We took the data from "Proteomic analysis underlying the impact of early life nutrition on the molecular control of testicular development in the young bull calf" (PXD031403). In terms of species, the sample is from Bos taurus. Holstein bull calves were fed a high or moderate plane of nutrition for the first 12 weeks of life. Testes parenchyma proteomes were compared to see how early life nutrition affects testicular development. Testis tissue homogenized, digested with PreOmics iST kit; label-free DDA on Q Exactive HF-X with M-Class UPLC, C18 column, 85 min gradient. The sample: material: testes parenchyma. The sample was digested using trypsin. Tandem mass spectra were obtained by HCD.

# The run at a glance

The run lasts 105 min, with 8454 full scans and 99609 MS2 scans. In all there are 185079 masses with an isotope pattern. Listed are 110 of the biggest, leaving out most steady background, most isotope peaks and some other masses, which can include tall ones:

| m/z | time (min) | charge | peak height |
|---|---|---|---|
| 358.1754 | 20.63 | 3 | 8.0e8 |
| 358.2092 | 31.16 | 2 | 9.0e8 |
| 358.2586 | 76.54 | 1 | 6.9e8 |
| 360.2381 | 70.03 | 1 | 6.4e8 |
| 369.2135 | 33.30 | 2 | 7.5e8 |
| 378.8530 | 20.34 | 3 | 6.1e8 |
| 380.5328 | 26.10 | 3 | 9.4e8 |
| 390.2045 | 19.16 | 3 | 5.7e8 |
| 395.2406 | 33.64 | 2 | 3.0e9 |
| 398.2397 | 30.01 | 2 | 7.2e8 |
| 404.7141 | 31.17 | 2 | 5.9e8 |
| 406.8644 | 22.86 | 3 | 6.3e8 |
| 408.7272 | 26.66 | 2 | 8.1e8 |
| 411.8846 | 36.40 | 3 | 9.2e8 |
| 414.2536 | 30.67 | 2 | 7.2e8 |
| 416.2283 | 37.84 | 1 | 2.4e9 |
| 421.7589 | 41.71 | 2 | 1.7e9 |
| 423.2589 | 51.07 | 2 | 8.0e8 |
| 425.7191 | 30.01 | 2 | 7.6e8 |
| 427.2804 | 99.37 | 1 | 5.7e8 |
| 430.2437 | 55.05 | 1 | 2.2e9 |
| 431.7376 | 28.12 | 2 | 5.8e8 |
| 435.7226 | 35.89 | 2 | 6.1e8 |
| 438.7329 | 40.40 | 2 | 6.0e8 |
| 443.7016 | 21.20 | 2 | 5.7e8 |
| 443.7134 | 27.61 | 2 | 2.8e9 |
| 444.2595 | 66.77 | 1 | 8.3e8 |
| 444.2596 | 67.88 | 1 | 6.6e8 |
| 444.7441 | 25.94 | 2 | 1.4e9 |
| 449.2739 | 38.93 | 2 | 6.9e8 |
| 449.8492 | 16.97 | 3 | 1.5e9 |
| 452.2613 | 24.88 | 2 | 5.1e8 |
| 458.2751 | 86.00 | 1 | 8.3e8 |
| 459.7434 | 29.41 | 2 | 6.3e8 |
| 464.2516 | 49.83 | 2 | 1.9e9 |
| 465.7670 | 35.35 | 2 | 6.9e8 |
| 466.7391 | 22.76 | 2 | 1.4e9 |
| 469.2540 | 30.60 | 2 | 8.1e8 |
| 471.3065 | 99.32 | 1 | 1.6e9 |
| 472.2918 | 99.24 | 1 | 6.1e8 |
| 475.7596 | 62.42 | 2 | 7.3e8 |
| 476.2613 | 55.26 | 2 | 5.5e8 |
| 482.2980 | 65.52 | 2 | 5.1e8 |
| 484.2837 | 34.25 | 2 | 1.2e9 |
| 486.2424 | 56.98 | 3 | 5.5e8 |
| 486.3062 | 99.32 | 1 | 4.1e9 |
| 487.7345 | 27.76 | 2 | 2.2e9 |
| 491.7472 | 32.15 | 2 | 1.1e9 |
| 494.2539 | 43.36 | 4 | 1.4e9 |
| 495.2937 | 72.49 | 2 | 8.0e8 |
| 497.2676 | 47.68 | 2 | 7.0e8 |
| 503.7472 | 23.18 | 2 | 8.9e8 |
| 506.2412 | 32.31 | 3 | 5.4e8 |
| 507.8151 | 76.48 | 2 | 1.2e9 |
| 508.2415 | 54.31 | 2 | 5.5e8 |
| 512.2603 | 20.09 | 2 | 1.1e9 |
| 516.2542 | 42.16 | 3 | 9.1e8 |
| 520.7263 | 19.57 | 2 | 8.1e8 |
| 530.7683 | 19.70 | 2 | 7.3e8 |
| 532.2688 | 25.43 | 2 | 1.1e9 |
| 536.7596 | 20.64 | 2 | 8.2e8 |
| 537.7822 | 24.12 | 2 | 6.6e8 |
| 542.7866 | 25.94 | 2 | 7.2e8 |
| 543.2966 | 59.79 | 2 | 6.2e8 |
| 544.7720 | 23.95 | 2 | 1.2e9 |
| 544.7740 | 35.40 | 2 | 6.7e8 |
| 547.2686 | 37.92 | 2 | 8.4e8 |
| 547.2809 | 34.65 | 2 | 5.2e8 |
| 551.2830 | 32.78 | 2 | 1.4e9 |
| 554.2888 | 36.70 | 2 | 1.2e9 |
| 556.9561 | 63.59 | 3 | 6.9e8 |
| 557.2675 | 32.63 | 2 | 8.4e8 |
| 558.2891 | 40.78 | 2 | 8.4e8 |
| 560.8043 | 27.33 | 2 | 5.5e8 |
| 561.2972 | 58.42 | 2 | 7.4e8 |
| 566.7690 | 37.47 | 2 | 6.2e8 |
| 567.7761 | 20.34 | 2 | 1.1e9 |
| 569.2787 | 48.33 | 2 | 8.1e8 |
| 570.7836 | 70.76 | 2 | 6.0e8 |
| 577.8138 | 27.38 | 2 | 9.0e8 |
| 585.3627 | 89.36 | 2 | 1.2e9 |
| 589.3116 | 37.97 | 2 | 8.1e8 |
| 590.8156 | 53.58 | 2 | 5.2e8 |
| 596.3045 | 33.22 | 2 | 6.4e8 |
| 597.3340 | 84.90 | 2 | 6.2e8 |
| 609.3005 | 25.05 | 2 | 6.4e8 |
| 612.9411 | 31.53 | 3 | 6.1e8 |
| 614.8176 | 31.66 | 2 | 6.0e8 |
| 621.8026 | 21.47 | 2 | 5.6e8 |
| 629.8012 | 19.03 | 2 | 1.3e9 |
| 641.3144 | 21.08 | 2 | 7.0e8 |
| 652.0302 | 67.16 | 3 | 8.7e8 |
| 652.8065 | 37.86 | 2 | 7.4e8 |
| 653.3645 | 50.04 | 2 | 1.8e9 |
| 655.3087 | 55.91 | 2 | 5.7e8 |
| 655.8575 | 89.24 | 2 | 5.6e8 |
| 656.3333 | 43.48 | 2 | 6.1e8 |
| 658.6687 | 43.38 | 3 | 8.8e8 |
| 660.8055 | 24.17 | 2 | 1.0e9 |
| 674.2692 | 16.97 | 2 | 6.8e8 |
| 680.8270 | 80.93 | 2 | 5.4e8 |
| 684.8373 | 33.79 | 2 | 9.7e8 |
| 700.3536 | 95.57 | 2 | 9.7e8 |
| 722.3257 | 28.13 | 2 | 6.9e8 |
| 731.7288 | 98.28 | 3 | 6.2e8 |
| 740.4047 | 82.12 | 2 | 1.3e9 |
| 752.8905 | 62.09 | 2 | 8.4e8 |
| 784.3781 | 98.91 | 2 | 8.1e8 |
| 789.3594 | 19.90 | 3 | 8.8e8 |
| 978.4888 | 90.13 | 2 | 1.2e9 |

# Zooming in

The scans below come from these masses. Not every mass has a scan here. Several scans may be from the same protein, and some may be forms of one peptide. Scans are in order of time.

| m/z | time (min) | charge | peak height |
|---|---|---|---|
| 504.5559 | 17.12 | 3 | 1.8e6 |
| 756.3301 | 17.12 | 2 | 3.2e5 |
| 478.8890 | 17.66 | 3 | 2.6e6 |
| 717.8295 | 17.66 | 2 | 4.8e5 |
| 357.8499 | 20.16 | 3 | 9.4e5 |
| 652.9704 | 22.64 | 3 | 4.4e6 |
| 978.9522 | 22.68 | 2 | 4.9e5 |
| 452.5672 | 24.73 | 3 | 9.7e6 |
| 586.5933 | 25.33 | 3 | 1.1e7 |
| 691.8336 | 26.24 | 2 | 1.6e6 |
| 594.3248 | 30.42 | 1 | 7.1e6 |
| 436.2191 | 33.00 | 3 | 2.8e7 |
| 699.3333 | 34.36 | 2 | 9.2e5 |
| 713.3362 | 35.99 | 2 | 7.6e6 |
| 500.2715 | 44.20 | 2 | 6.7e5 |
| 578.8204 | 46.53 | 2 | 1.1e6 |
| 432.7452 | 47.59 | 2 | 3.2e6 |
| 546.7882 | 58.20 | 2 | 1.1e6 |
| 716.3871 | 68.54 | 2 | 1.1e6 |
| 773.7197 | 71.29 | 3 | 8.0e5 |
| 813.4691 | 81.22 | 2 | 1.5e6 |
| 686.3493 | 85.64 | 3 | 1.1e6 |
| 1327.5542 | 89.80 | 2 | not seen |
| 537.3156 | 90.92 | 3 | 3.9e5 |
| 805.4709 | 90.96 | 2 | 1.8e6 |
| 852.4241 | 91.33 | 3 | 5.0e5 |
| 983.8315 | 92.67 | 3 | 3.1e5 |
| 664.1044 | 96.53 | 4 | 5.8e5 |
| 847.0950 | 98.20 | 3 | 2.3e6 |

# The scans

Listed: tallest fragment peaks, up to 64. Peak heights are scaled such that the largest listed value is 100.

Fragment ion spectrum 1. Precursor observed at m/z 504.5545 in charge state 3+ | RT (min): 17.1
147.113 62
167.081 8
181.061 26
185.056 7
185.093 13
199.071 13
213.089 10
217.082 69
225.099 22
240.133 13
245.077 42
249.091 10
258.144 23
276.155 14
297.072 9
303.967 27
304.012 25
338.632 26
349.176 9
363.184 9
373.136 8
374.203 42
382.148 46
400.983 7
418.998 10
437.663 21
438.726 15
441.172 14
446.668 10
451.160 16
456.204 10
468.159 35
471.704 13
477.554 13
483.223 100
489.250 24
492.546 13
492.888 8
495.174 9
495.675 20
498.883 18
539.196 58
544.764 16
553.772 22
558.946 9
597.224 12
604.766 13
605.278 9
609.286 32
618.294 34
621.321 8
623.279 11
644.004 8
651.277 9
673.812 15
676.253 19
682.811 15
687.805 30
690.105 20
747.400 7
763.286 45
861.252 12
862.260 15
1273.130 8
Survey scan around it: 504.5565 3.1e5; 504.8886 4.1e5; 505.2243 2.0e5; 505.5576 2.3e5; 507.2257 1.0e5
Top hit: M(+15.99)EEETEVRESEK
Confidence in the match: confident
Lower-ranked matches: none in contention
Source protein: Pinin (PNN, Q3SYT5)
Peak annotations: {"147.11": "y1", "213.09": "b2-CH4SO", "249.09": "a2", "258.14": "y2-H2O", "276.16": "y2", "363.18": "y3", "374.20": "y6(2+)", "438.73": "y7(2+)", "483.22": "p-CH4SO(3+)", "489.25": "y8(2+)", "498.88": "p-NH3(3+)", "544.76": "y9-H2O(2+)", "553.77": "y9(2+)", "609.29": "y10-H2O(2+)", "618.29": "y10(2+)", "673.81": "y11-H2O(2+)", "682.81": "y11(2+)", "747.40": "y6"}

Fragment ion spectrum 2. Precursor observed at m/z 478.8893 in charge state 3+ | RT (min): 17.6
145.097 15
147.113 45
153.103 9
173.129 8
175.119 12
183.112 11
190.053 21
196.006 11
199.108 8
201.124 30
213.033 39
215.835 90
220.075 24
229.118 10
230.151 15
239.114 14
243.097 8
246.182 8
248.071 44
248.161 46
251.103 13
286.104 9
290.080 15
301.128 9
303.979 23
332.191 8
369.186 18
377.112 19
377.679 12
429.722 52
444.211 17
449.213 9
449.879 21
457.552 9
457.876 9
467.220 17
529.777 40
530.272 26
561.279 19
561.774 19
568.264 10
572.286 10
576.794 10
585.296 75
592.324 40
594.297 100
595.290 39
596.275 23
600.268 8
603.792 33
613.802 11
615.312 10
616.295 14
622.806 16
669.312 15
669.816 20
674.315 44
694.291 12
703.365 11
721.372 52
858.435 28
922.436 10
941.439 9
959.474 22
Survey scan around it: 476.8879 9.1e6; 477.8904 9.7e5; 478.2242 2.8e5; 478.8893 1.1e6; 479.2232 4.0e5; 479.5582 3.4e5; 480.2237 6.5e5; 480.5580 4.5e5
Top hit: SC(+57.02)EVTHEGSTVTK
Confidence in the match: confident
Lower-ranked matches: none in contention
Source protein: IGL@ protein (IGL@, Q3T101)
Peak annotations: {"147.11": "y1", "173.13": "int. VT-CO", "183.11": "int. VT-H2O", "201.12": "int. VT", "220.08": "a2", "229.12": "int. EV", "230.15": "y2-H2O", "239.11": "int. TH", "248.07": "b2", "248.16": "y2", "290.08": "int. C(+57.02)E", "377.11": "b3", "429.72": "y8(2+)", "449.88": "y12(3+)", "529.78": "y10(2+)", "585.30": "y11-H2O(2+)", "592.32": "y6", "594.30": "y11(2+)", "674.32": "y12(2+)", "703.37": "y7-H2O", "721.37": "y7", "858.44": "y8", "959.47": "y9"}

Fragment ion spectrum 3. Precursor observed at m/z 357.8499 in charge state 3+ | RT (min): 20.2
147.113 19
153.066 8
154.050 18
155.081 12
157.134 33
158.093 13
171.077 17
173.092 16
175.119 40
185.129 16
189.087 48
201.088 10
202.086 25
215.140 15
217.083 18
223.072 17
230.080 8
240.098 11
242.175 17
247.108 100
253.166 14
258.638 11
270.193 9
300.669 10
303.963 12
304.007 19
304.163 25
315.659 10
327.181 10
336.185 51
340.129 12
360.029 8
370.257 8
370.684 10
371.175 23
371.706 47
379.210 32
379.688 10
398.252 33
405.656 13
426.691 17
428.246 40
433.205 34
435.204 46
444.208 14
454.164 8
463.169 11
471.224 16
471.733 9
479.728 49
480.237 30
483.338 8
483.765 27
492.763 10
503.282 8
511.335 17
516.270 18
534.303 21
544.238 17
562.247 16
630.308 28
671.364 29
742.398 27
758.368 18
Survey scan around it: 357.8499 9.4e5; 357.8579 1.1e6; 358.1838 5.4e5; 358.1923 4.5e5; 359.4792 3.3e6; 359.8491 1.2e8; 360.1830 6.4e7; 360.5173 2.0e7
Top hit: LAEQNHGFR
Confidence in the match: confident
Lower-ranked matches: none in contention
Source protein: a variant or close relative of GB1/RHD3-type G domain-containing protein (LOC132342100, F1MDI9)
Peak annotations: {"157.13": "a2", "158.09": "y1-NH3", "175.12": "y1", "185.13": "b2", "258.64": "y4(2+)", "315.66": "y5(2+)", "371.18": "y6-NH3(2+)", "379.21": "y3", "379.69": "y6(2+)", "435.20": "y7-H2O(2+)", "444.21": "y7(2+)", "479.73": "y8(2+)", "516.27": "y4", "630.31": "y5", "758.37": "y6"}

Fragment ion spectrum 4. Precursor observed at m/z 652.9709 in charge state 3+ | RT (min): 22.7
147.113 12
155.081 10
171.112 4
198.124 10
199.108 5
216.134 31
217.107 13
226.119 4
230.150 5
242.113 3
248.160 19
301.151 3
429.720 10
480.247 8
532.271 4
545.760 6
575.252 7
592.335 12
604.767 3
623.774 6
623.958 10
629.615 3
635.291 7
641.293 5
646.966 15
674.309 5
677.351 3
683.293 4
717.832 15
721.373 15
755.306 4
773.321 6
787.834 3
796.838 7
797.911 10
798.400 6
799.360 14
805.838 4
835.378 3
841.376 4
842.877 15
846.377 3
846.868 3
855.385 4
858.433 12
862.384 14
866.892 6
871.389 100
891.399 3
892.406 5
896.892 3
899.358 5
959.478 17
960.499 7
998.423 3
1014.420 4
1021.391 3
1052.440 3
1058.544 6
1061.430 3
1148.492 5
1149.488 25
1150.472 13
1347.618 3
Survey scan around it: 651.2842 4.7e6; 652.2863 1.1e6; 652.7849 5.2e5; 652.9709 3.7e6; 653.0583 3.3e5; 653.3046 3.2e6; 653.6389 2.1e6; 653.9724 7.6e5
Relative to scan 2, this peptide measures about 522.24 Da heavier. The peaks in common include that scan's y1, y2, y6, y7, y8, y8(2+), y9 and y12(2+). Moved by the same mass, divided by the ion's charge: scan 2's b3 to 899.36 (b8 here), y12(3+) to 623.96 (y17(3+) here).
Top hit: SKGSYSC(+57.02)EVTHEGSTVTK
Confidence in the match: confident
Lower-ranked matches: none in contention
Source protein: IGL@ protein (IGL@, Q3T101)
Peak annotations: {"147.11": "y1", "198.12": "b2-H2O", "199.11": "b2-NH3", "216.13": "b2", "230.15": "y2-H2O", "248.16": "y2", "429.72": "y8(2+)", "480.25": "y9(2+)", "592.34": "y6", "623.96": "y17(3+)", "646.97": "p-H2O(3+)", "674.31": "y12(2+)", "683.29": "b12(2+)", "717.83": "y13(2+)", "721.37": "y7", "755.31": "b14(2+)", "796.84": "b15-H2O(2+)", "799.36": "y14(2+)", "805.84": "b15(2+)", "842.88": "y15(2+)", "846.38": "b16-H2O(2+)", "846.87": "b16-NH3(2+)", "855.39": "b16(2+)", "858.43": "y8", "862.38": "y16-H2O(2+)", "871.39": "y16(2+)", "896.89": "b17-H2O(2+)", "899.36": "b8", "959.48": "y9", "998.42": "b9", "1058.54": "y10", "1347.62": "y12"}

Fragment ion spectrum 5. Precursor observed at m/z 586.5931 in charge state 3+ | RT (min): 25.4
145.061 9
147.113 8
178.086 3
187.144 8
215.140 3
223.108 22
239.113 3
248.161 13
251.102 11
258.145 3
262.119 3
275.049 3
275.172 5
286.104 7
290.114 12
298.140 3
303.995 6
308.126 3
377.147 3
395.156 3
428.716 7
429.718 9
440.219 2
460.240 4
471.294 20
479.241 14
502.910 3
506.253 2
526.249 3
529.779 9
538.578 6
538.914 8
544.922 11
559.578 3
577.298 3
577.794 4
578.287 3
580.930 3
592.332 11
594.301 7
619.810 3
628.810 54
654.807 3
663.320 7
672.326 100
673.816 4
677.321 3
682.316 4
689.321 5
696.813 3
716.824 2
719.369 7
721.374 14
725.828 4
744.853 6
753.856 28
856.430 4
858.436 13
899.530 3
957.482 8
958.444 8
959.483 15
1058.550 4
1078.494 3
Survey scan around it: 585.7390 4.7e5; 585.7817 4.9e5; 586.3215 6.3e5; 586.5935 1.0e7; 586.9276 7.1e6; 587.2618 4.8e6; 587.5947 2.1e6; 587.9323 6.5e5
Top hit: no confident match

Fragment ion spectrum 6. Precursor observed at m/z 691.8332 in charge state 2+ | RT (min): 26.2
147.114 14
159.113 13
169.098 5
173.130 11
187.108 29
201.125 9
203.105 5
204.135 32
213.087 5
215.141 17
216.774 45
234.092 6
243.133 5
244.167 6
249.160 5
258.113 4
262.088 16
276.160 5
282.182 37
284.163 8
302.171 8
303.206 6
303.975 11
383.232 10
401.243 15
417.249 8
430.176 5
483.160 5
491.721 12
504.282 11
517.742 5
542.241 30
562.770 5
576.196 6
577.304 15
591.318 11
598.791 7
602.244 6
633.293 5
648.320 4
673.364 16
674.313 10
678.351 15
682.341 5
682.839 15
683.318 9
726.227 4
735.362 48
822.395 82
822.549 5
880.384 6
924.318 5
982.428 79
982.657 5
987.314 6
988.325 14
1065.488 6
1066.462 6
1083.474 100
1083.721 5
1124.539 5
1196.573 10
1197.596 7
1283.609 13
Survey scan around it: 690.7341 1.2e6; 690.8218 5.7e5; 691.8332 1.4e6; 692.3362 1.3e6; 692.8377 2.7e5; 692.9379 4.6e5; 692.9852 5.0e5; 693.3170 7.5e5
Top hit: VSITC(+57.02)SGSSSNVGK
Confidence in the match: confident
Lower-ranked matches: none in contention
Source protein: a variant or close relative of IGL@ protein (IGL@, Q3T101)
Peak annotations: {"147.11": "y1", "159.11": "a2", "169.10": "b2-H2O", "173.13": "int. SI-CO", "187.11": "b2", "201.13": "int. SI", "204.14": "y2", "215.14": "int. IT", "234.09": "int. TC(+57.02)-CO", "262.09": "int. TC(+57.02)", "282.18": "b3-H2O", "284.16": "int. SIT-H2O", "302.17": "int. SIT", "303.21": "y3", "383.23": "b4-H2O", "401.24": "b4", "417.25": "y4", "491.72": "y10(2+)", "504.28": "y5", "542.24": "y11(2+)", "591.32": "y6", "598.79": "y12(2+)", "633.29": "y13-H2O(2+)", "678.35": "y7", "682.84": "p-H2O(2+)", "683.32": "p-NH3(2+)", "735.36": "y8", "822.40": "y9", "982.43": "y10", "1065.49": "y11-H2O", "1066.46": "y11-NH3", "1083.47": "y11", "1196.57": "y12", "1283.61": "y13"}

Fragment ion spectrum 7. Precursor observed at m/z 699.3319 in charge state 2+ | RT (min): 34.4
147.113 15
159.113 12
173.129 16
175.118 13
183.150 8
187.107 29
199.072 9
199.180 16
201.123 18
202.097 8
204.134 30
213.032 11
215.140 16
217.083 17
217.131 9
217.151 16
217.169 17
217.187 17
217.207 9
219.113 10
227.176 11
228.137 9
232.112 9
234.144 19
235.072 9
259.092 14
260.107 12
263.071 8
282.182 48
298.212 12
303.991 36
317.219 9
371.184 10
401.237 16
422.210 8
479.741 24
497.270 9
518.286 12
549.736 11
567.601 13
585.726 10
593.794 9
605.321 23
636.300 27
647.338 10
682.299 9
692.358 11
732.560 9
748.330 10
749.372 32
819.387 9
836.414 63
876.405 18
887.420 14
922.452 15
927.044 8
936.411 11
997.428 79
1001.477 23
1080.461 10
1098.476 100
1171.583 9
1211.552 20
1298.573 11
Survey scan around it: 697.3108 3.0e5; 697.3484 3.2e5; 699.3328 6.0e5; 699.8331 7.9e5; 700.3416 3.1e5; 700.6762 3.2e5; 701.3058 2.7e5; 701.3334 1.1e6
Top hit: VSITC(+57.02)TGSSSDVGK
Confidence in the match: fairly confident
Lower-ranked matches: none in contention
Source protein: a variant or close relative of IGL@ protein (IGL@, Q3T101)
Peak annotations: {"147.11": "y1", "159.11": "a2", "187.11": "b2", "204.13": "y2", "282.18": "b3-H2O", "401.24": "b4", "549.74": "y11(2+)", "819.39": "y9-H2O", "997.43": "y10", "1080.46": "y11-H2O", "1098.48": "y11", "1211.55": "y12", "1298.57": "y13"}

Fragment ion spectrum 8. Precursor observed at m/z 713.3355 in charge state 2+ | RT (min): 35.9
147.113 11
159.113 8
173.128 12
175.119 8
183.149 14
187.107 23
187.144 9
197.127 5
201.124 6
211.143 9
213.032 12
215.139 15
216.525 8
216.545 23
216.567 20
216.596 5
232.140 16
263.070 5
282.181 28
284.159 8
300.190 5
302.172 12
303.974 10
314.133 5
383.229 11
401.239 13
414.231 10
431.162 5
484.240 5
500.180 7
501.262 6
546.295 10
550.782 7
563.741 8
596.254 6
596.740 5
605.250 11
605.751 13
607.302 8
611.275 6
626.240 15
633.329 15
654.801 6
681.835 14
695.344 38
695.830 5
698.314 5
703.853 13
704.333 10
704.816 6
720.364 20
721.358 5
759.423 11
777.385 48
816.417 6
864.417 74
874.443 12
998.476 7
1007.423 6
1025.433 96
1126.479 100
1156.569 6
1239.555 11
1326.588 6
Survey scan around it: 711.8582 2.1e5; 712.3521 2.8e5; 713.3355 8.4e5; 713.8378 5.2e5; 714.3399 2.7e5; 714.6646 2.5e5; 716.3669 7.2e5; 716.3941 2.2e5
Top hit: no reliable match

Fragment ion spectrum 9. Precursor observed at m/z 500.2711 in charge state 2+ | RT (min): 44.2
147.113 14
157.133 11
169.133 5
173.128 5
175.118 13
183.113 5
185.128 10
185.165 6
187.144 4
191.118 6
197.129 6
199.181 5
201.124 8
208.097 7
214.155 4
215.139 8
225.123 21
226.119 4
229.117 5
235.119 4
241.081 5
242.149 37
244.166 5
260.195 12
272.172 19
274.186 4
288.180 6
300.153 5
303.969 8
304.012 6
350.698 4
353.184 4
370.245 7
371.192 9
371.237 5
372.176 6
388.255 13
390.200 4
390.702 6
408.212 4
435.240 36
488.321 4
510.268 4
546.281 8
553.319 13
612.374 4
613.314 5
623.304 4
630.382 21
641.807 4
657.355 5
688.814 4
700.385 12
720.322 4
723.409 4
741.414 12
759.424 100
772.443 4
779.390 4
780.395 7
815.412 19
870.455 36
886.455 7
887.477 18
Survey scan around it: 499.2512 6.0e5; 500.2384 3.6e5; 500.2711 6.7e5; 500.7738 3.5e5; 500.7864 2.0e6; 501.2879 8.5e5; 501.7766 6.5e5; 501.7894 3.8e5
Top hit: LADFGALHR
Confidence in the match: confident
Lower-ranked matches: none in contention
Source protein: Probable threonine--tRNA ligase, cytoplasmic (TARS2, F1MX06)
Peak annotations: {"157.13": "a2", "175.12": "y1", "185.13": "b2", "300.15": "b3", "350.70": "y6(2+)", "408.21": "y7(2+)", "553.32": "y5", "700.39": "y6", "815.41": "y7", "886.46": "y8"}

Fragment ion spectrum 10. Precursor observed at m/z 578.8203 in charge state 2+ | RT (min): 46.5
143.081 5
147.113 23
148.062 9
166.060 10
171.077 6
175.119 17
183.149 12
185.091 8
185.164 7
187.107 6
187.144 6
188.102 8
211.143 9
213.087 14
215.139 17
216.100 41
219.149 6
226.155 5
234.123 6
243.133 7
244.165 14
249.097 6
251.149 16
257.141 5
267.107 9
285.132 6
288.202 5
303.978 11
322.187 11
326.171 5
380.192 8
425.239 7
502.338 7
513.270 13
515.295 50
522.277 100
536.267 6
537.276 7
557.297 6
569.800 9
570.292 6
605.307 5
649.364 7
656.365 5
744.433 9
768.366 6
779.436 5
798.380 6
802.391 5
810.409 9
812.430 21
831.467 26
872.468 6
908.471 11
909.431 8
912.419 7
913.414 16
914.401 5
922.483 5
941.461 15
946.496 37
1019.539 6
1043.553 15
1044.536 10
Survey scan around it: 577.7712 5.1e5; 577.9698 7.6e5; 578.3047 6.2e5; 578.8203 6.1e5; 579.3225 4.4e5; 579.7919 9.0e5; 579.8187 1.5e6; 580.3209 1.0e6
Top hit: LPDSNQTLLR
Confidence in the match: confident
Lower-ranked matches: none in contention
Source protein: Tubulin-specific chaperone D (TBCD, Q28205)
Peak annotations: {"175.12": "y1", "183.15": "a2", "211.14": "b2", "288.20": "y2", "326.17": "b3", "502.34": "y4", "513.27": "y9-H2O(2+)", "522.28": "y9(2+)", "744.43": "y6", "831.47": "y7", "946.50": "y8", "1043.55": "y9"}

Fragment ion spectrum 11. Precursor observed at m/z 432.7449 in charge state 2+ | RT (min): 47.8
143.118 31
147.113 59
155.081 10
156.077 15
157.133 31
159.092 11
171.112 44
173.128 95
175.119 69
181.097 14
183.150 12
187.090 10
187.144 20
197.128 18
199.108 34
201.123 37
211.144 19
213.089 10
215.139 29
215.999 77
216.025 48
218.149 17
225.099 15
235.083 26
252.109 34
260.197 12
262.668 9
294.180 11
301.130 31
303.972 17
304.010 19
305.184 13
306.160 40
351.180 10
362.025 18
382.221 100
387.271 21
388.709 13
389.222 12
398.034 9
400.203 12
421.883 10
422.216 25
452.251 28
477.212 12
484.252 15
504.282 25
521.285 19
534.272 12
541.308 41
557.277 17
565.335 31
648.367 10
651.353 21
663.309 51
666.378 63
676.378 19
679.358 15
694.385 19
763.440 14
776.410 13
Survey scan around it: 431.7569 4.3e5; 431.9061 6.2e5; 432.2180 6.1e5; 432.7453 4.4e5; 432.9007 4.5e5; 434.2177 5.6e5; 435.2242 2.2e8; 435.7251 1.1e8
Top hit: TPTLFSAK
Confidence in the match: confident
Lower-ranked matches: none in contention
Source protein: Probable threonine--tRNA ligase, cytoplasmic (TARS2, F1MX06)
Peak annotations: {"147.11": "y1", "171.11": "a2", "181.10": "b2-H2O", "199.11": "b2", "201.12": "y2-NH3", "218.15": "y2", "305.18": "y3", "382.22": "y7(2+)", "452.25": "y4", "565.34": "y5", "648.37": "y6-H2O", "666.38": "y6", "763.44": "y7"}
Probably mixed in: NHVAVPTHFFK (3+, m/z 432.90): b2 252.11, y2 294.18, b3 351.18, b4 422.22, b5 521.29, y5 679.36, y6 776.41

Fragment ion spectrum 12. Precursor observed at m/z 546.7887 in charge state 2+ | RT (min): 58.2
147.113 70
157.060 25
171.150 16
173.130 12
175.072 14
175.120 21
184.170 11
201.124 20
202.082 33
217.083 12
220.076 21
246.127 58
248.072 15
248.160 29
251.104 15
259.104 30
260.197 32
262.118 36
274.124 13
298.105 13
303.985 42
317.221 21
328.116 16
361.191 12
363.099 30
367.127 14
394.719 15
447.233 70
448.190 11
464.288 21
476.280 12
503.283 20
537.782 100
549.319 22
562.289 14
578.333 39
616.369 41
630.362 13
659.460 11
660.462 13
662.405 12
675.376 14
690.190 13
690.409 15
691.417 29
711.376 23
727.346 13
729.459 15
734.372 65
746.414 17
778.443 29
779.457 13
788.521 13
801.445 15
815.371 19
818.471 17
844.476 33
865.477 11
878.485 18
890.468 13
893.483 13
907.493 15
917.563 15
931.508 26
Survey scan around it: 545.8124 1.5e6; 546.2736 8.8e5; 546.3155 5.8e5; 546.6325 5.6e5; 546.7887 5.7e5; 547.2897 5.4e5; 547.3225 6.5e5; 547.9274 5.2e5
Top hit: QGESLNFGIK
Confidence in the match: confident
Lower-ranked matches: none in contention
Source protein: ZC3H11A protein (ZC3H11A, A5PKI2)
Peak annotations: {"147.11": "y1", "260.20": "y2", "298.11": "b3-NH3", "317.22": "y3", "464.29": "y4", "537.78": "p-H2O(2+)", "578.33": "y5", "691.42": "y6", "778.44": "y7", "815.37": "b8-H2O", "890.47": "y8-NH3", "907.49": "y8"}

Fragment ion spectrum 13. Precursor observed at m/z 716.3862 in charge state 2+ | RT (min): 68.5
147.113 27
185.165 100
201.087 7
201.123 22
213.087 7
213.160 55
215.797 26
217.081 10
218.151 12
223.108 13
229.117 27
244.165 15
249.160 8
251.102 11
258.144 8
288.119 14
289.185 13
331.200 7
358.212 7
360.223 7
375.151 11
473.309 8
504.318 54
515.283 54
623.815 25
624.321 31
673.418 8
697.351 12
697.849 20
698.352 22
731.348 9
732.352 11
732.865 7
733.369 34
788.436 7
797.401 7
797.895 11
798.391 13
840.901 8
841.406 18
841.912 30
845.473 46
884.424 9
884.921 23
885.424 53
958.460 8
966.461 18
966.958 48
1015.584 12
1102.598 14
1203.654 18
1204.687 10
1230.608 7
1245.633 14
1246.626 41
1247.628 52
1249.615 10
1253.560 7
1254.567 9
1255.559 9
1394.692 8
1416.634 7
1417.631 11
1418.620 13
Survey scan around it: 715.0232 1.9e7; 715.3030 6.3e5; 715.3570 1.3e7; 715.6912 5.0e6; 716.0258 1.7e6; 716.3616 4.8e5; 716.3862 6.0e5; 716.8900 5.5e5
Top hit: VETSGIGDSILNVK
Confidence in the match: confident
Lower-ranked matches: none in contention
Source protein: ZC3H11A protein (ZC3H11A, A5PKI2)
Peak annotations: {"147.11": "y1", "201.12": "a2", "229.12": "b2", "360.22": "y3", "473.31": "y4", "673.42": "y6", "788.44": "y7", "845.47": "y8", "1015.58": "y10", "1102.60": "y11", "1203.65": "y12"}

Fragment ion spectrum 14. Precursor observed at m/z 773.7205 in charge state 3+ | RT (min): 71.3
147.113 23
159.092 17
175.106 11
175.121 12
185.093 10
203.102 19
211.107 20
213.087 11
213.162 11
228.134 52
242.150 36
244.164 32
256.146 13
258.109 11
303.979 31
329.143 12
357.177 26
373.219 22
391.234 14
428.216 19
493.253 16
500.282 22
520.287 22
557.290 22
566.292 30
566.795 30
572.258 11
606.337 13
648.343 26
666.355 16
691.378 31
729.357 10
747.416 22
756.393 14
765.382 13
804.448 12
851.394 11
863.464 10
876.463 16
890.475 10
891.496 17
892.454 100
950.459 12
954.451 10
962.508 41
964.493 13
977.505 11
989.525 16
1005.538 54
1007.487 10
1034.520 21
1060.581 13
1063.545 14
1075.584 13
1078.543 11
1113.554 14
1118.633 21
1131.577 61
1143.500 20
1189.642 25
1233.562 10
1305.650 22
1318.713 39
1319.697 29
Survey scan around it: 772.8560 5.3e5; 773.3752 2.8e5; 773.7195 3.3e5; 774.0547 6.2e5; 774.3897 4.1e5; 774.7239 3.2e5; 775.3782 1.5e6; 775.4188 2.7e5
Top hit: TTSSPDVTLATNPGTEVQFPTR
Confidence in the match: fairly confident
Lower-ranked matches: none in contention
Source protein: SURP and G-patch domain containing 2 (SUGP2, A0AAA9T8H1)
Peak annotations: {"175.11": "a2", "175.12": "y1", "185.09": "b2-H2O", "203.10": "b2", "373.22": "y3", "520.29": "y4", "557.29": "y10-H2O(2+)", "566.29": "y10(2+)", "566.80": "y10(2+) 13C", "648.34": "y5", "747.42": "y6", "876.46": "y7", "977.51": "y8", "1034.52": "y9", "1113.55": "y10-H2O", "1131.58": "y10"}
Probably mixed in: VQEAINSLGGSVFPK (2+, m/z 773.42): y1 147.11, b2 228.13, y2 244.16, b3 357.18, y3 391.23, b4 428.22, y7 691.38, y9 891.50, y10 1005.54

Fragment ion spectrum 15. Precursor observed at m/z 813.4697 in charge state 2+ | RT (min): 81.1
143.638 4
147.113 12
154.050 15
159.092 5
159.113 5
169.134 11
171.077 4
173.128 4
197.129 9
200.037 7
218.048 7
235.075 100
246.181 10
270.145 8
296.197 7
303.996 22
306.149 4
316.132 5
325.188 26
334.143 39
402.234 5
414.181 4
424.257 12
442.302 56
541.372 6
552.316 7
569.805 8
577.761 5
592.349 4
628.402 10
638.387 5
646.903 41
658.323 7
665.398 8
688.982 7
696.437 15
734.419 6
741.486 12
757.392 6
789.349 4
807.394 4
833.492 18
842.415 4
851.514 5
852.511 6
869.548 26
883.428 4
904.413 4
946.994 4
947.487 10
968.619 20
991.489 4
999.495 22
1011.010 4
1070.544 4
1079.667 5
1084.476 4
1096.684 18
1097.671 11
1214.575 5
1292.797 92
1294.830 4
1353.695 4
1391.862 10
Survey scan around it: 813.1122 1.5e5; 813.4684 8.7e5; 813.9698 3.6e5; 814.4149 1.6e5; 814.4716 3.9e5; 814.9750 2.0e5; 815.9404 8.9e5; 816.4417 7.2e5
Top hit: SM(+15.99)VPVQVQLSVPVVK
Confidence in the match: confident
Lower-ranked matches: none in contention
Source protein: Regulator of chromosome condensation (RCC1, A0A3Q1LX10)
Peak annotations: {"147.11": "y1", "169.13": "int. VP-CO", "171.08": "b2-CH4SO", "197.13": "int. VP", "235.08": "b2", "246.18": "y2", "270.15": "b3-CH4SO", "296.20": "int. VPV", "306.15": "a3", "316.13": "b3-H2O", "325.19": "int. PVQ", "334.14": "b3", "424.26": "int. VPVQ", "442.30": "y4", "541.37": "y5", "552.32": "int. PVQVQ", "628.40": "y6", "638.39": "y12-NH3(2+)", "646.90": "y12(2+)", "658.32": "b6", "665.40": "int. PVQVQL", "696.44": "y13(2+)", "741.49": "y7", "757.39": "b7", "852.51": "y8-NH3", "869.55": "y8", "968.62": "y9", "1292.80": "y12", "1391.86": "y13"}

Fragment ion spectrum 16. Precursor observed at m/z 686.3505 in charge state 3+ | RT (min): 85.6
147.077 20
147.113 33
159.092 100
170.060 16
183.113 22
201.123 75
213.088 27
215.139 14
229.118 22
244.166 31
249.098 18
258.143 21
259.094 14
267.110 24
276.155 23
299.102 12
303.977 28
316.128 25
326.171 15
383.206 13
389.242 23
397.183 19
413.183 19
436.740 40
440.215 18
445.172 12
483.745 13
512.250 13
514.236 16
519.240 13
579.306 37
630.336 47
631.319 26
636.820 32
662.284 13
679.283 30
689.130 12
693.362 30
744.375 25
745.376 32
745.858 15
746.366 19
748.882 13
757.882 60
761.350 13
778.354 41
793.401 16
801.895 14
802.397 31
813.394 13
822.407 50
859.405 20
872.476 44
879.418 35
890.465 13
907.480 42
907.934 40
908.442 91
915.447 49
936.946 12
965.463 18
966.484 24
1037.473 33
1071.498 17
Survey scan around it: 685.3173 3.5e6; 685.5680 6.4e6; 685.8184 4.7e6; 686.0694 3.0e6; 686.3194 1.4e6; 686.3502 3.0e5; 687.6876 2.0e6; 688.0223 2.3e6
Top hit: YRGPGVYEDLQNYILEK
Confidence in the match: confident
Lower-ranked matches: none in contention
Source protein: TMX4 protein (TMX4, A6H732)
Peak annotations: {"147.11": "y1", "258.14": "y2-H2O", "276.16": "y2", "389.24": "y3", "514.24": "b5-NH3", "519.24": "b9(2+)", "630.34": "b6", "778.35": "b13(2+)", "793.40": "b7", "890.47": "y7-NH3", "907.48": "y7", "1037.47": "b9"}

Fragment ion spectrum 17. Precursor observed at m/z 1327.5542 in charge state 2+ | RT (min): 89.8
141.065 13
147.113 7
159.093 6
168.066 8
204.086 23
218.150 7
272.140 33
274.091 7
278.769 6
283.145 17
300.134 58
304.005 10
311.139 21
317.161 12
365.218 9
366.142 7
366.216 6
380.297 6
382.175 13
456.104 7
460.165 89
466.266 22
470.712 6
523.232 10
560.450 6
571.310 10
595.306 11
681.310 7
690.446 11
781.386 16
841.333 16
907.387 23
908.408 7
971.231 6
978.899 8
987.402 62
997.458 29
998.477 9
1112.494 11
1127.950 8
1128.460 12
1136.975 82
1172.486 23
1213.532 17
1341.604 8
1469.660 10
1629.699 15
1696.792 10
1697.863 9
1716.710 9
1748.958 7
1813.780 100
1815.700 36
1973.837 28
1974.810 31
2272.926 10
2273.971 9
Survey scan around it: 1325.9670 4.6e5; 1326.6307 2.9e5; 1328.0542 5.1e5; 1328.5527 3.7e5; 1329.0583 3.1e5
Top hit: FYAP(+15.99)WC(+57.02)PSC(+57.02)QQTDSEWETFAK
Confidence in the match: tentative
Lower-ranked matches: FYAPW(+15.99)C(+57.02)PSC(+57.02)QQTDSEWETFAK - doubtful
Same sequence; the site is what is uncertain.
Source protein: TMX4 protein (TMX4, A6H732), if the peptide is right
Peak annotations, assuming the first: {"147.11": "y1", "159.09": "Imm-W", "218.15": "y2", "272.14": "int. P(+15.99)W-CO", "283.15": "a2", "300.13": "int. P(+15.99)W", "311.14": "b2", "365.22": "y3", "382.18": "b3", "460.17": "int. P(+15.99)WC(+57.02)", "466.27": "y4", "595.31": "y5", "681.31": "b5", "781.39": "y6", "841.33": "b6", "907.39": "y15(2+)", "978.90": "y16-NH3(2+)", "987.40": "y16(2+)", "997.46": "y8", "1112.49": "y9", "1127.95": "y18-H2O(2+)", "1128.46": "y18-NH3(2+)", "1136.98": "y18(2+)", "1172.49": "y19(2+)", "1213.53": "y10", "1341.60": "y11", "1469.66": "y12", "1629.70": "y13", "1716.71": "y14", "1813.78": "y15", "1973.84": "y16", "2272.93": "y18"}

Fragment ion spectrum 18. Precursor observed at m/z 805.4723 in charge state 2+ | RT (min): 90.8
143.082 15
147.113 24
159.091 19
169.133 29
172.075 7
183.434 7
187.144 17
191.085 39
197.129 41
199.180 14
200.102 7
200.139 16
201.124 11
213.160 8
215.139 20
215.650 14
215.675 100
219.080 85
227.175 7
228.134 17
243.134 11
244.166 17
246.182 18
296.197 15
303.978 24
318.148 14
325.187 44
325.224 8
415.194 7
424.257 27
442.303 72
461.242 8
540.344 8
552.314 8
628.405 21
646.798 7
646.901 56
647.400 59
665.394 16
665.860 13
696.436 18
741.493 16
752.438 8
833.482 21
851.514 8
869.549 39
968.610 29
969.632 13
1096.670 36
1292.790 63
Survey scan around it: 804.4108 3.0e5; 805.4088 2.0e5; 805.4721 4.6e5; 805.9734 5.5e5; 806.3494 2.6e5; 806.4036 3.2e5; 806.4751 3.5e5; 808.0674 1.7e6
Against scan 15, the neutral mass is about 15.99 Da lighter. The peaks in common include scan 15's y4, y6, y7, y8, y9, y12, y12(2+) and y13(2+). Moved by the same mass: scan 15's b2 to 219.08, b3 to 318.15.
Top hit: SMVPVQVQLSVPVVK
Confidence in the match: confident
Lower-ranked matches: none in contention
Source protein: Regulator of chromosome condensation (RCC1, A0A3Q1LX10)
Peak annotations: {"147.11": "y1", "169.13": "int. VP-CO", "191.09": "a2", "197.13": "int. VP", "200.14": "int. VQ-CO", "201.12": "int. LS", "219.08": "b2", "228.13": "int. VQ", "246.18": "y2", "296.20": "int. VPV", "318.15": "b3", "325.19": "int. PVQ", "424.26": "int. VPVQ", "442.30": "y4", "552.31": "int. PVQVQ", "628.41": "y6", "646.90": "y12(2+)", "647.40": "y12(2+) 13C", "665.39": "int. PVQVQL", "696.44": "y13(2+)", "741.49": "y7", "869.55": "y8", "968.61": "y9", "1096.67": "y10", "1292.79": "y12"}

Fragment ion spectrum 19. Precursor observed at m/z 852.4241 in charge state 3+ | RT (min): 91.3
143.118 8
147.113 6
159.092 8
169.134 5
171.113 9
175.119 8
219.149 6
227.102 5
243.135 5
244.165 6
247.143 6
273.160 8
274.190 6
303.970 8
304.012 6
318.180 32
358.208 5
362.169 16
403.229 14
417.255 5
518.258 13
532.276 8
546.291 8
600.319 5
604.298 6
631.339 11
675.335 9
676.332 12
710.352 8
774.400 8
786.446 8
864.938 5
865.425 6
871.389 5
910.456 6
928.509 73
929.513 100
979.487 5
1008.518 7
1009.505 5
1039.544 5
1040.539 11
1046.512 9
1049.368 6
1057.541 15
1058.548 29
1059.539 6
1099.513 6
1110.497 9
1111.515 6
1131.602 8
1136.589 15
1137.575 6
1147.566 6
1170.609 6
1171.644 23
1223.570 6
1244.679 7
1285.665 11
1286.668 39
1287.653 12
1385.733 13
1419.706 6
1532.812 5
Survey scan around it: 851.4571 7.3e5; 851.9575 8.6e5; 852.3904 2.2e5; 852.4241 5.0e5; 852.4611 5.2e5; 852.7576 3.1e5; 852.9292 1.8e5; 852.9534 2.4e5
Top hit: LFPHEVADVQPVLDM(+15.99)FTNQNPK
Confidence in the match: fairly confident
Lower-ranked matches: none in contention
Source protein: Tubulin-specific chaperone D (TBCD, Q28205)
Peak annotations: {"147.11": "y1", "244.17": "y2", "358.21": "b3", "600.32": "y5", "710.35": "y12(2+)", "1008.52": "b9", "1099.51": "b19(2+)", "1110.50": "y9", "1136.59": "b10", "1147.57": "b20-H2O(2+)", "1223.57": "y10", "1419.71": "y12"}
Probably mixed in: AVFVDLEPTVIDEVR (2+, m/z 851.46): b2 171.11, y1 175.12, y2 274.19, b3 318.18, y3 403.23, y4 518.26, b5 532.28, y5 631.34, b7 774.40, y8 928.51, y11 1285.67

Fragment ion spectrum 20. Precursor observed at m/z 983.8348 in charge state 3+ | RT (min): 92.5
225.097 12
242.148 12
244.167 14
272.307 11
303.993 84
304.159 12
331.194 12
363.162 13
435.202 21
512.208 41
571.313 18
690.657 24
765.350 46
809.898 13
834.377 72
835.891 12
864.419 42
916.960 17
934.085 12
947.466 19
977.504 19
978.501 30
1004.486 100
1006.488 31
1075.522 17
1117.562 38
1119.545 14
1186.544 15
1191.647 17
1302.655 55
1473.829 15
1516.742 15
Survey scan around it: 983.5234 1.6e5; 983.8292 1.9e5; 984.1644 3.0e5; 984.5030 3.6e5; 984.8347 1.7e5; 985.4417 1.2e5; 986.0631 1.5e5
Top hit: SHGTEPGVVLTLGQGDVGQLGLGENVMER
Confidence in the match: confident
Lower-ranked matches: none in contention
Source protein: Regulator of chromosome condensation (RCC1, A0A3Q1LX10)
Peak annotations: {"225.10": "b2", "242.15": "int. QL", "304.16": "y2", "435.20": "y3", "512.21": "b5", "765.35": "b8", "834.38": "y7", "864.42": "b9", "916.96": "b19(2+)", "947.47": "y8", "977.50": "b10", "1004.49": "y9", "1117.56": "y10", "1191.65": "b12", "1302.66": "y12", "1516.74": "y14"}

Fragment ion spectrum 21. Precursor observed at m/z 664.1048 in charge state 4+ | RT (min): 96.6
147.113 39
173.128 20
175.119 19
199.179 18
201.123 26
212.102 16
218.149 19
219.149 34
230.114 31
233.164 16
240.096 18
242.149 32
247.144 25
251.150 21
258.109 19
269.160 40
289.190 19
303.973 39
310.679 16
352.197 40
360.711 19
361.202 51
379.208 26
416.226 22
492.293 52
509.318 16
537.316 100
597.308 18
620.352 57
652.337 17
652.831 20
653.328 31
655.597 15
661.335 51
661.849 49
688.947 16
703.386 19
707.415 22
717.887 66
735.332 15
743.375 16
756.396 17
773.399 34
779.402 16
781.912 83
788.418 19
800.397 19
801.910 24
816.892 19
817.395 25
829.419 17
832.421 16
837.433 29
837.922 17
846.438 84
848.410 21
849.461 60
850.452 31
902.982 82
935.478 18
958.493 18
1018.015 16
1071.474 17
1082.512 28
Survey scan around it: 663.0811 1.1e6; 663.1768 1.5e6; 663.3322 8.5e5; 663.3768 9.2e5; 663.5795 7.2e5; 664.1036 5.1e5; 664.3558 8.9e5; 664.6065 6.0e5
Top hit: HLQLQTQLEQLQEETFRLEAAK
Confidence in the match: confident
Lower-ranked matches: none in contention
Source protein: Hook microtubule tethering protein 3 (HOOK3, A0A3Q1LTM2)
Peak annotations: {"147.11": "y1", "201.12": "y2-NH3", "212.10": "int. QT-H2O", "218.15": "y2", "230.11": "int. QT", "240.10": "int. EQ-H2O", "242.15": "int. LQ", "251.15": "b2", "258.11": "int. EQ", "289.19": "y3", "310.68": "b5(2+)", "352.20": "b6-H2O(2+)", "361.20": "b6(2+)", "379.21": "b3", "416.23": "b7-H2O(2+)", "492.29": "b4", "597.31": "y10(2+)", "620.35": "b5", "652.34": "y11-H2O(2+)", "652.83": "y11-NH3(2+)", "653.33": "y11-NH3(2+) 13C", "661.34": "y11(2+)", "703.39": "b6-H2O", "717.89": "y12(2+)", "773.40": "y13-NH3(2+)", "781.91": "y13(2+)", "832.42": "b7-NH3", "837.43": "y14-H2O(2+)", "837.92": "y14-NH3(2+)", "846.44": "y14(2+)", "849.46": "b7", "902.98": "y15(2+)", "958.49": "y16-NH3(2+)"}

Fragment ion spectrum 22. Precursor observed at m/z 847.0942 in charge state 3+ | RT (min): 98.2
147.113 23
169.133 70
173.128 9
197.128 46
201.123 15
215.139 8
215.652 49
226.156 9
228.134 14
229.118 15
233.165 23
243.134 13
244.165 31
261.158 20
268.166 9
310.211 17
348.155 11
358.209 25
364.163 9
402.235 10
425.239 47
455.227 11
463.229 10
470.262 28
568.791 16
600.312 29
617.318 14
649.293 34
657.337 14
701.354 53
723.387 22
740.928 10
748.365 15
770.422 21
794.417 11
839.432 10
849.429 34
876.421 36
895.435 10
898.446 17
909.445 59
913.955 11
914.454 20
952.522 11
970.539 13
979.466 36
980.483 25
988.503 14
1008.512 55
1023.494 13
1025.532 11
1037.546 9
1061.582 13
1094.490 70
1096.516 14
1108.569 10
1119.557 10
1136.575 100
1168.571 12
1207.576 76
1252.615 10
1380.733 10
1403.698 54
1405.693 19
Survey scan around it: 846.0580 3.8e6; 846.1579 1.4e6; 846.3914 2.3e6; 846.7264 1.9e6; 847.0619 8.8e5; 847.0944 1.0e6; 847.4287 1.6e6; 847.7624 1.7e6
Against scan 19, this peptide measures about 15.99 Da lighter. The peaks in common include scan 19's b3, b9, b10, y1, y2 and y5. Moved by the same mass: that scan's y9 to 1094.49, y10 to 1207.58, y12 to 1403.70.
Top hit: LFPHEVADVQPVLDMFTNQNPK
Confidence in the match: confident
Lower-ranked matches: none in contention
Source protein: Tubulin-specific chaperone D (TBCD, Q28205)
Peak annotations: {"147.11": "y1", "169.13": "int. PV-CO", "197.13": "int. PV", "201.12": "int. EV-CO", "226.16": "y2-H2O", "228.13": "int. VQ", "229.12": "int. EV", "233.17": "a2", "244.17": "y2", "261.16": "b2", "310.21": "int. PVL", "358.21": "b3", "364.16": "int. PHE", "425.24": "int. PVLD", "455.23": "b8(2+)", "463.23": "int. PHEV", "568.79": "b10(2+)", "600.31": "y5", "617.32": "b11(2+)", "649.29": "int. PHEVAD", "701.35": "y6", "723.39": "b6", "794.42": "b7", "909.45": "b8", "979.47": "y8", "1008.51": "b9", "1094.49": "y9", "1119.56": "b10-NH3", "1136.58": "b10", "1207.58": "y10", "1403.70": "y12"}

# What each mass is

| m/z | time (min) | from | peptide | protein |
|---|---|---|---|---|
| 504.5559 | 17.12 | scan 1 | M(+15.99)EEETEVRESEK | PNN |
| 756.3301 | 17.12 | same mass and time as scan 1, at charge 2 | M(+15.99)EEETEVRESEK | PNN |
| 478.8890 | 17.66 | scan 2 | SC(+57.02)EVTHEGSTVTK | IGL@ |
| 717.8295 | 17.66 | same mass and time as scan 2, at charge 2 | SC(+57.02)EVTHEGSTVTK | IGL@ |
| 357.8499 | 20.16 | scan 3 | LAEQNHGFR | a variant or close relative of GB1/RHD3-type G domain-containing protein (F1MDI9) |
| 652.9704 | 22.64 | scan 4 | SKGSYSC(+57.02)EVTHEGSTVTK | IGL@ |
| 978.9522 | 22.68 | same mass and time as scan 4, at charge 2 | SKGSYSC(+57.02)EVTHEGSTVTK | IGL@ |
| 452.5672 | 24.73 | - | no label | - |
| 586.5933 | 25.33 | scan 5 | no label | - |
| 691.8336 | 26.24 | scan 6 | VSITC(+57.02)SGSSSNVGK | a variant or close relative of IGL@ |
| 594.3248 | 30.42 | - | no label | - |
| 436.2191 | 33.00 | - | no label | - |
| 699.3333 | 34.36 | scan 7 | VSITC(+57.02)TGSSSDVGK | a variant or close relative of IGL@ |
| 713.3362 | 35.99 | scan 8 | no label | - |
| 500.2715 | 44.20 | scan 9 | LADFGALHR | TARS2 |
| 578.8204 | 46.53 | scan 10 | LPDSNQTLLR | TBCD |
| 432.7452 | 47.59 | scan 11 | TPTLFSAK | TARS2 |
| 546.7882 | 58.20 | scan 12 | QGESLNFGIK | ZC3H11A |
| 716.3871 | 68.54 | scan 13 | VETSGIGDSILNVK | ZC3H11A |
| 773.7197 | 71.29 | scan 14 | TTSSPDVTLATNPGTEVQFPTR | SUGP2 |
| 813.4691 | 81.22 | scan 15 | SM(+15.99)VPVQVQLSVPVVK | RCC1 |
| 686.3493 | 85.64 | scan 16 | YRGPGVYEDLQNYILEK | TMX4 |
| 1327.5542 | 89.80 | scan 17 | FYAP(+15.99)WC(+57.02)PSC(+57.02)QQTDSEWETFAK (uncertain) | TMX4, if the peptide is right |
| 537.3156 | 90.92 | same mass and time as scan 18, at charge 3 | SMVPVQVQLSVPVVK | RCC1 |
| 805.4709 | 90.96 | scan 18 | SMVPVQVQLSVPVVK | RCC1 |
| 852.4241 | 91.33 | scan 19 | LFPHEVADVQPVLDM(+15.99)FTNQNPK | TBCD |
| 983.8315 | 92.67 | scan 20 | SHGTEPGVVLTLGQGDVGQLGLGENVMER | RCC1 |
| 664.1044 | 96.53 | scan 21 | HLQLQTQLEQLQEETFRLEAAK | HOOK3 |
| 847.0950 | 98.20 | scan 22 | LFPHEVADVQPVLDMFTNQNPK | TBCD |

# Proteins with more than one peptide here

- Scans 2, 4, 6 and 7: 4 peptides of IGL@ protein (IGL@, Q3T101) or of its close relatives.
- Scans 9 and 11: 2 peptides of Probable threonine--tRNA ligase, cytoplasmic (TARS2, F1MX06). These scans cover residues 376-383 and 453-461 of its 741 residues.
- Scans 10, 19 and 22: 2 peptides of Tubulin-specific chaperone D (TBCD, Q28205). These scans cover residues 129-150 and 292-301 of its 1199 residues.
- Scans 12 and 13: 2 peptides of ZC3H11A protein (ZC3H11A, A5PKI2). These scans cover residues 206-215 and 628-641 of its 816 residues.
- Scans 15, 18 and 20: 2 peptides of Regulator of chromosome condensation (RCC1, A0A3Q1LX10). These scans cover residues 65-93 and 198-212 of its 458 residues.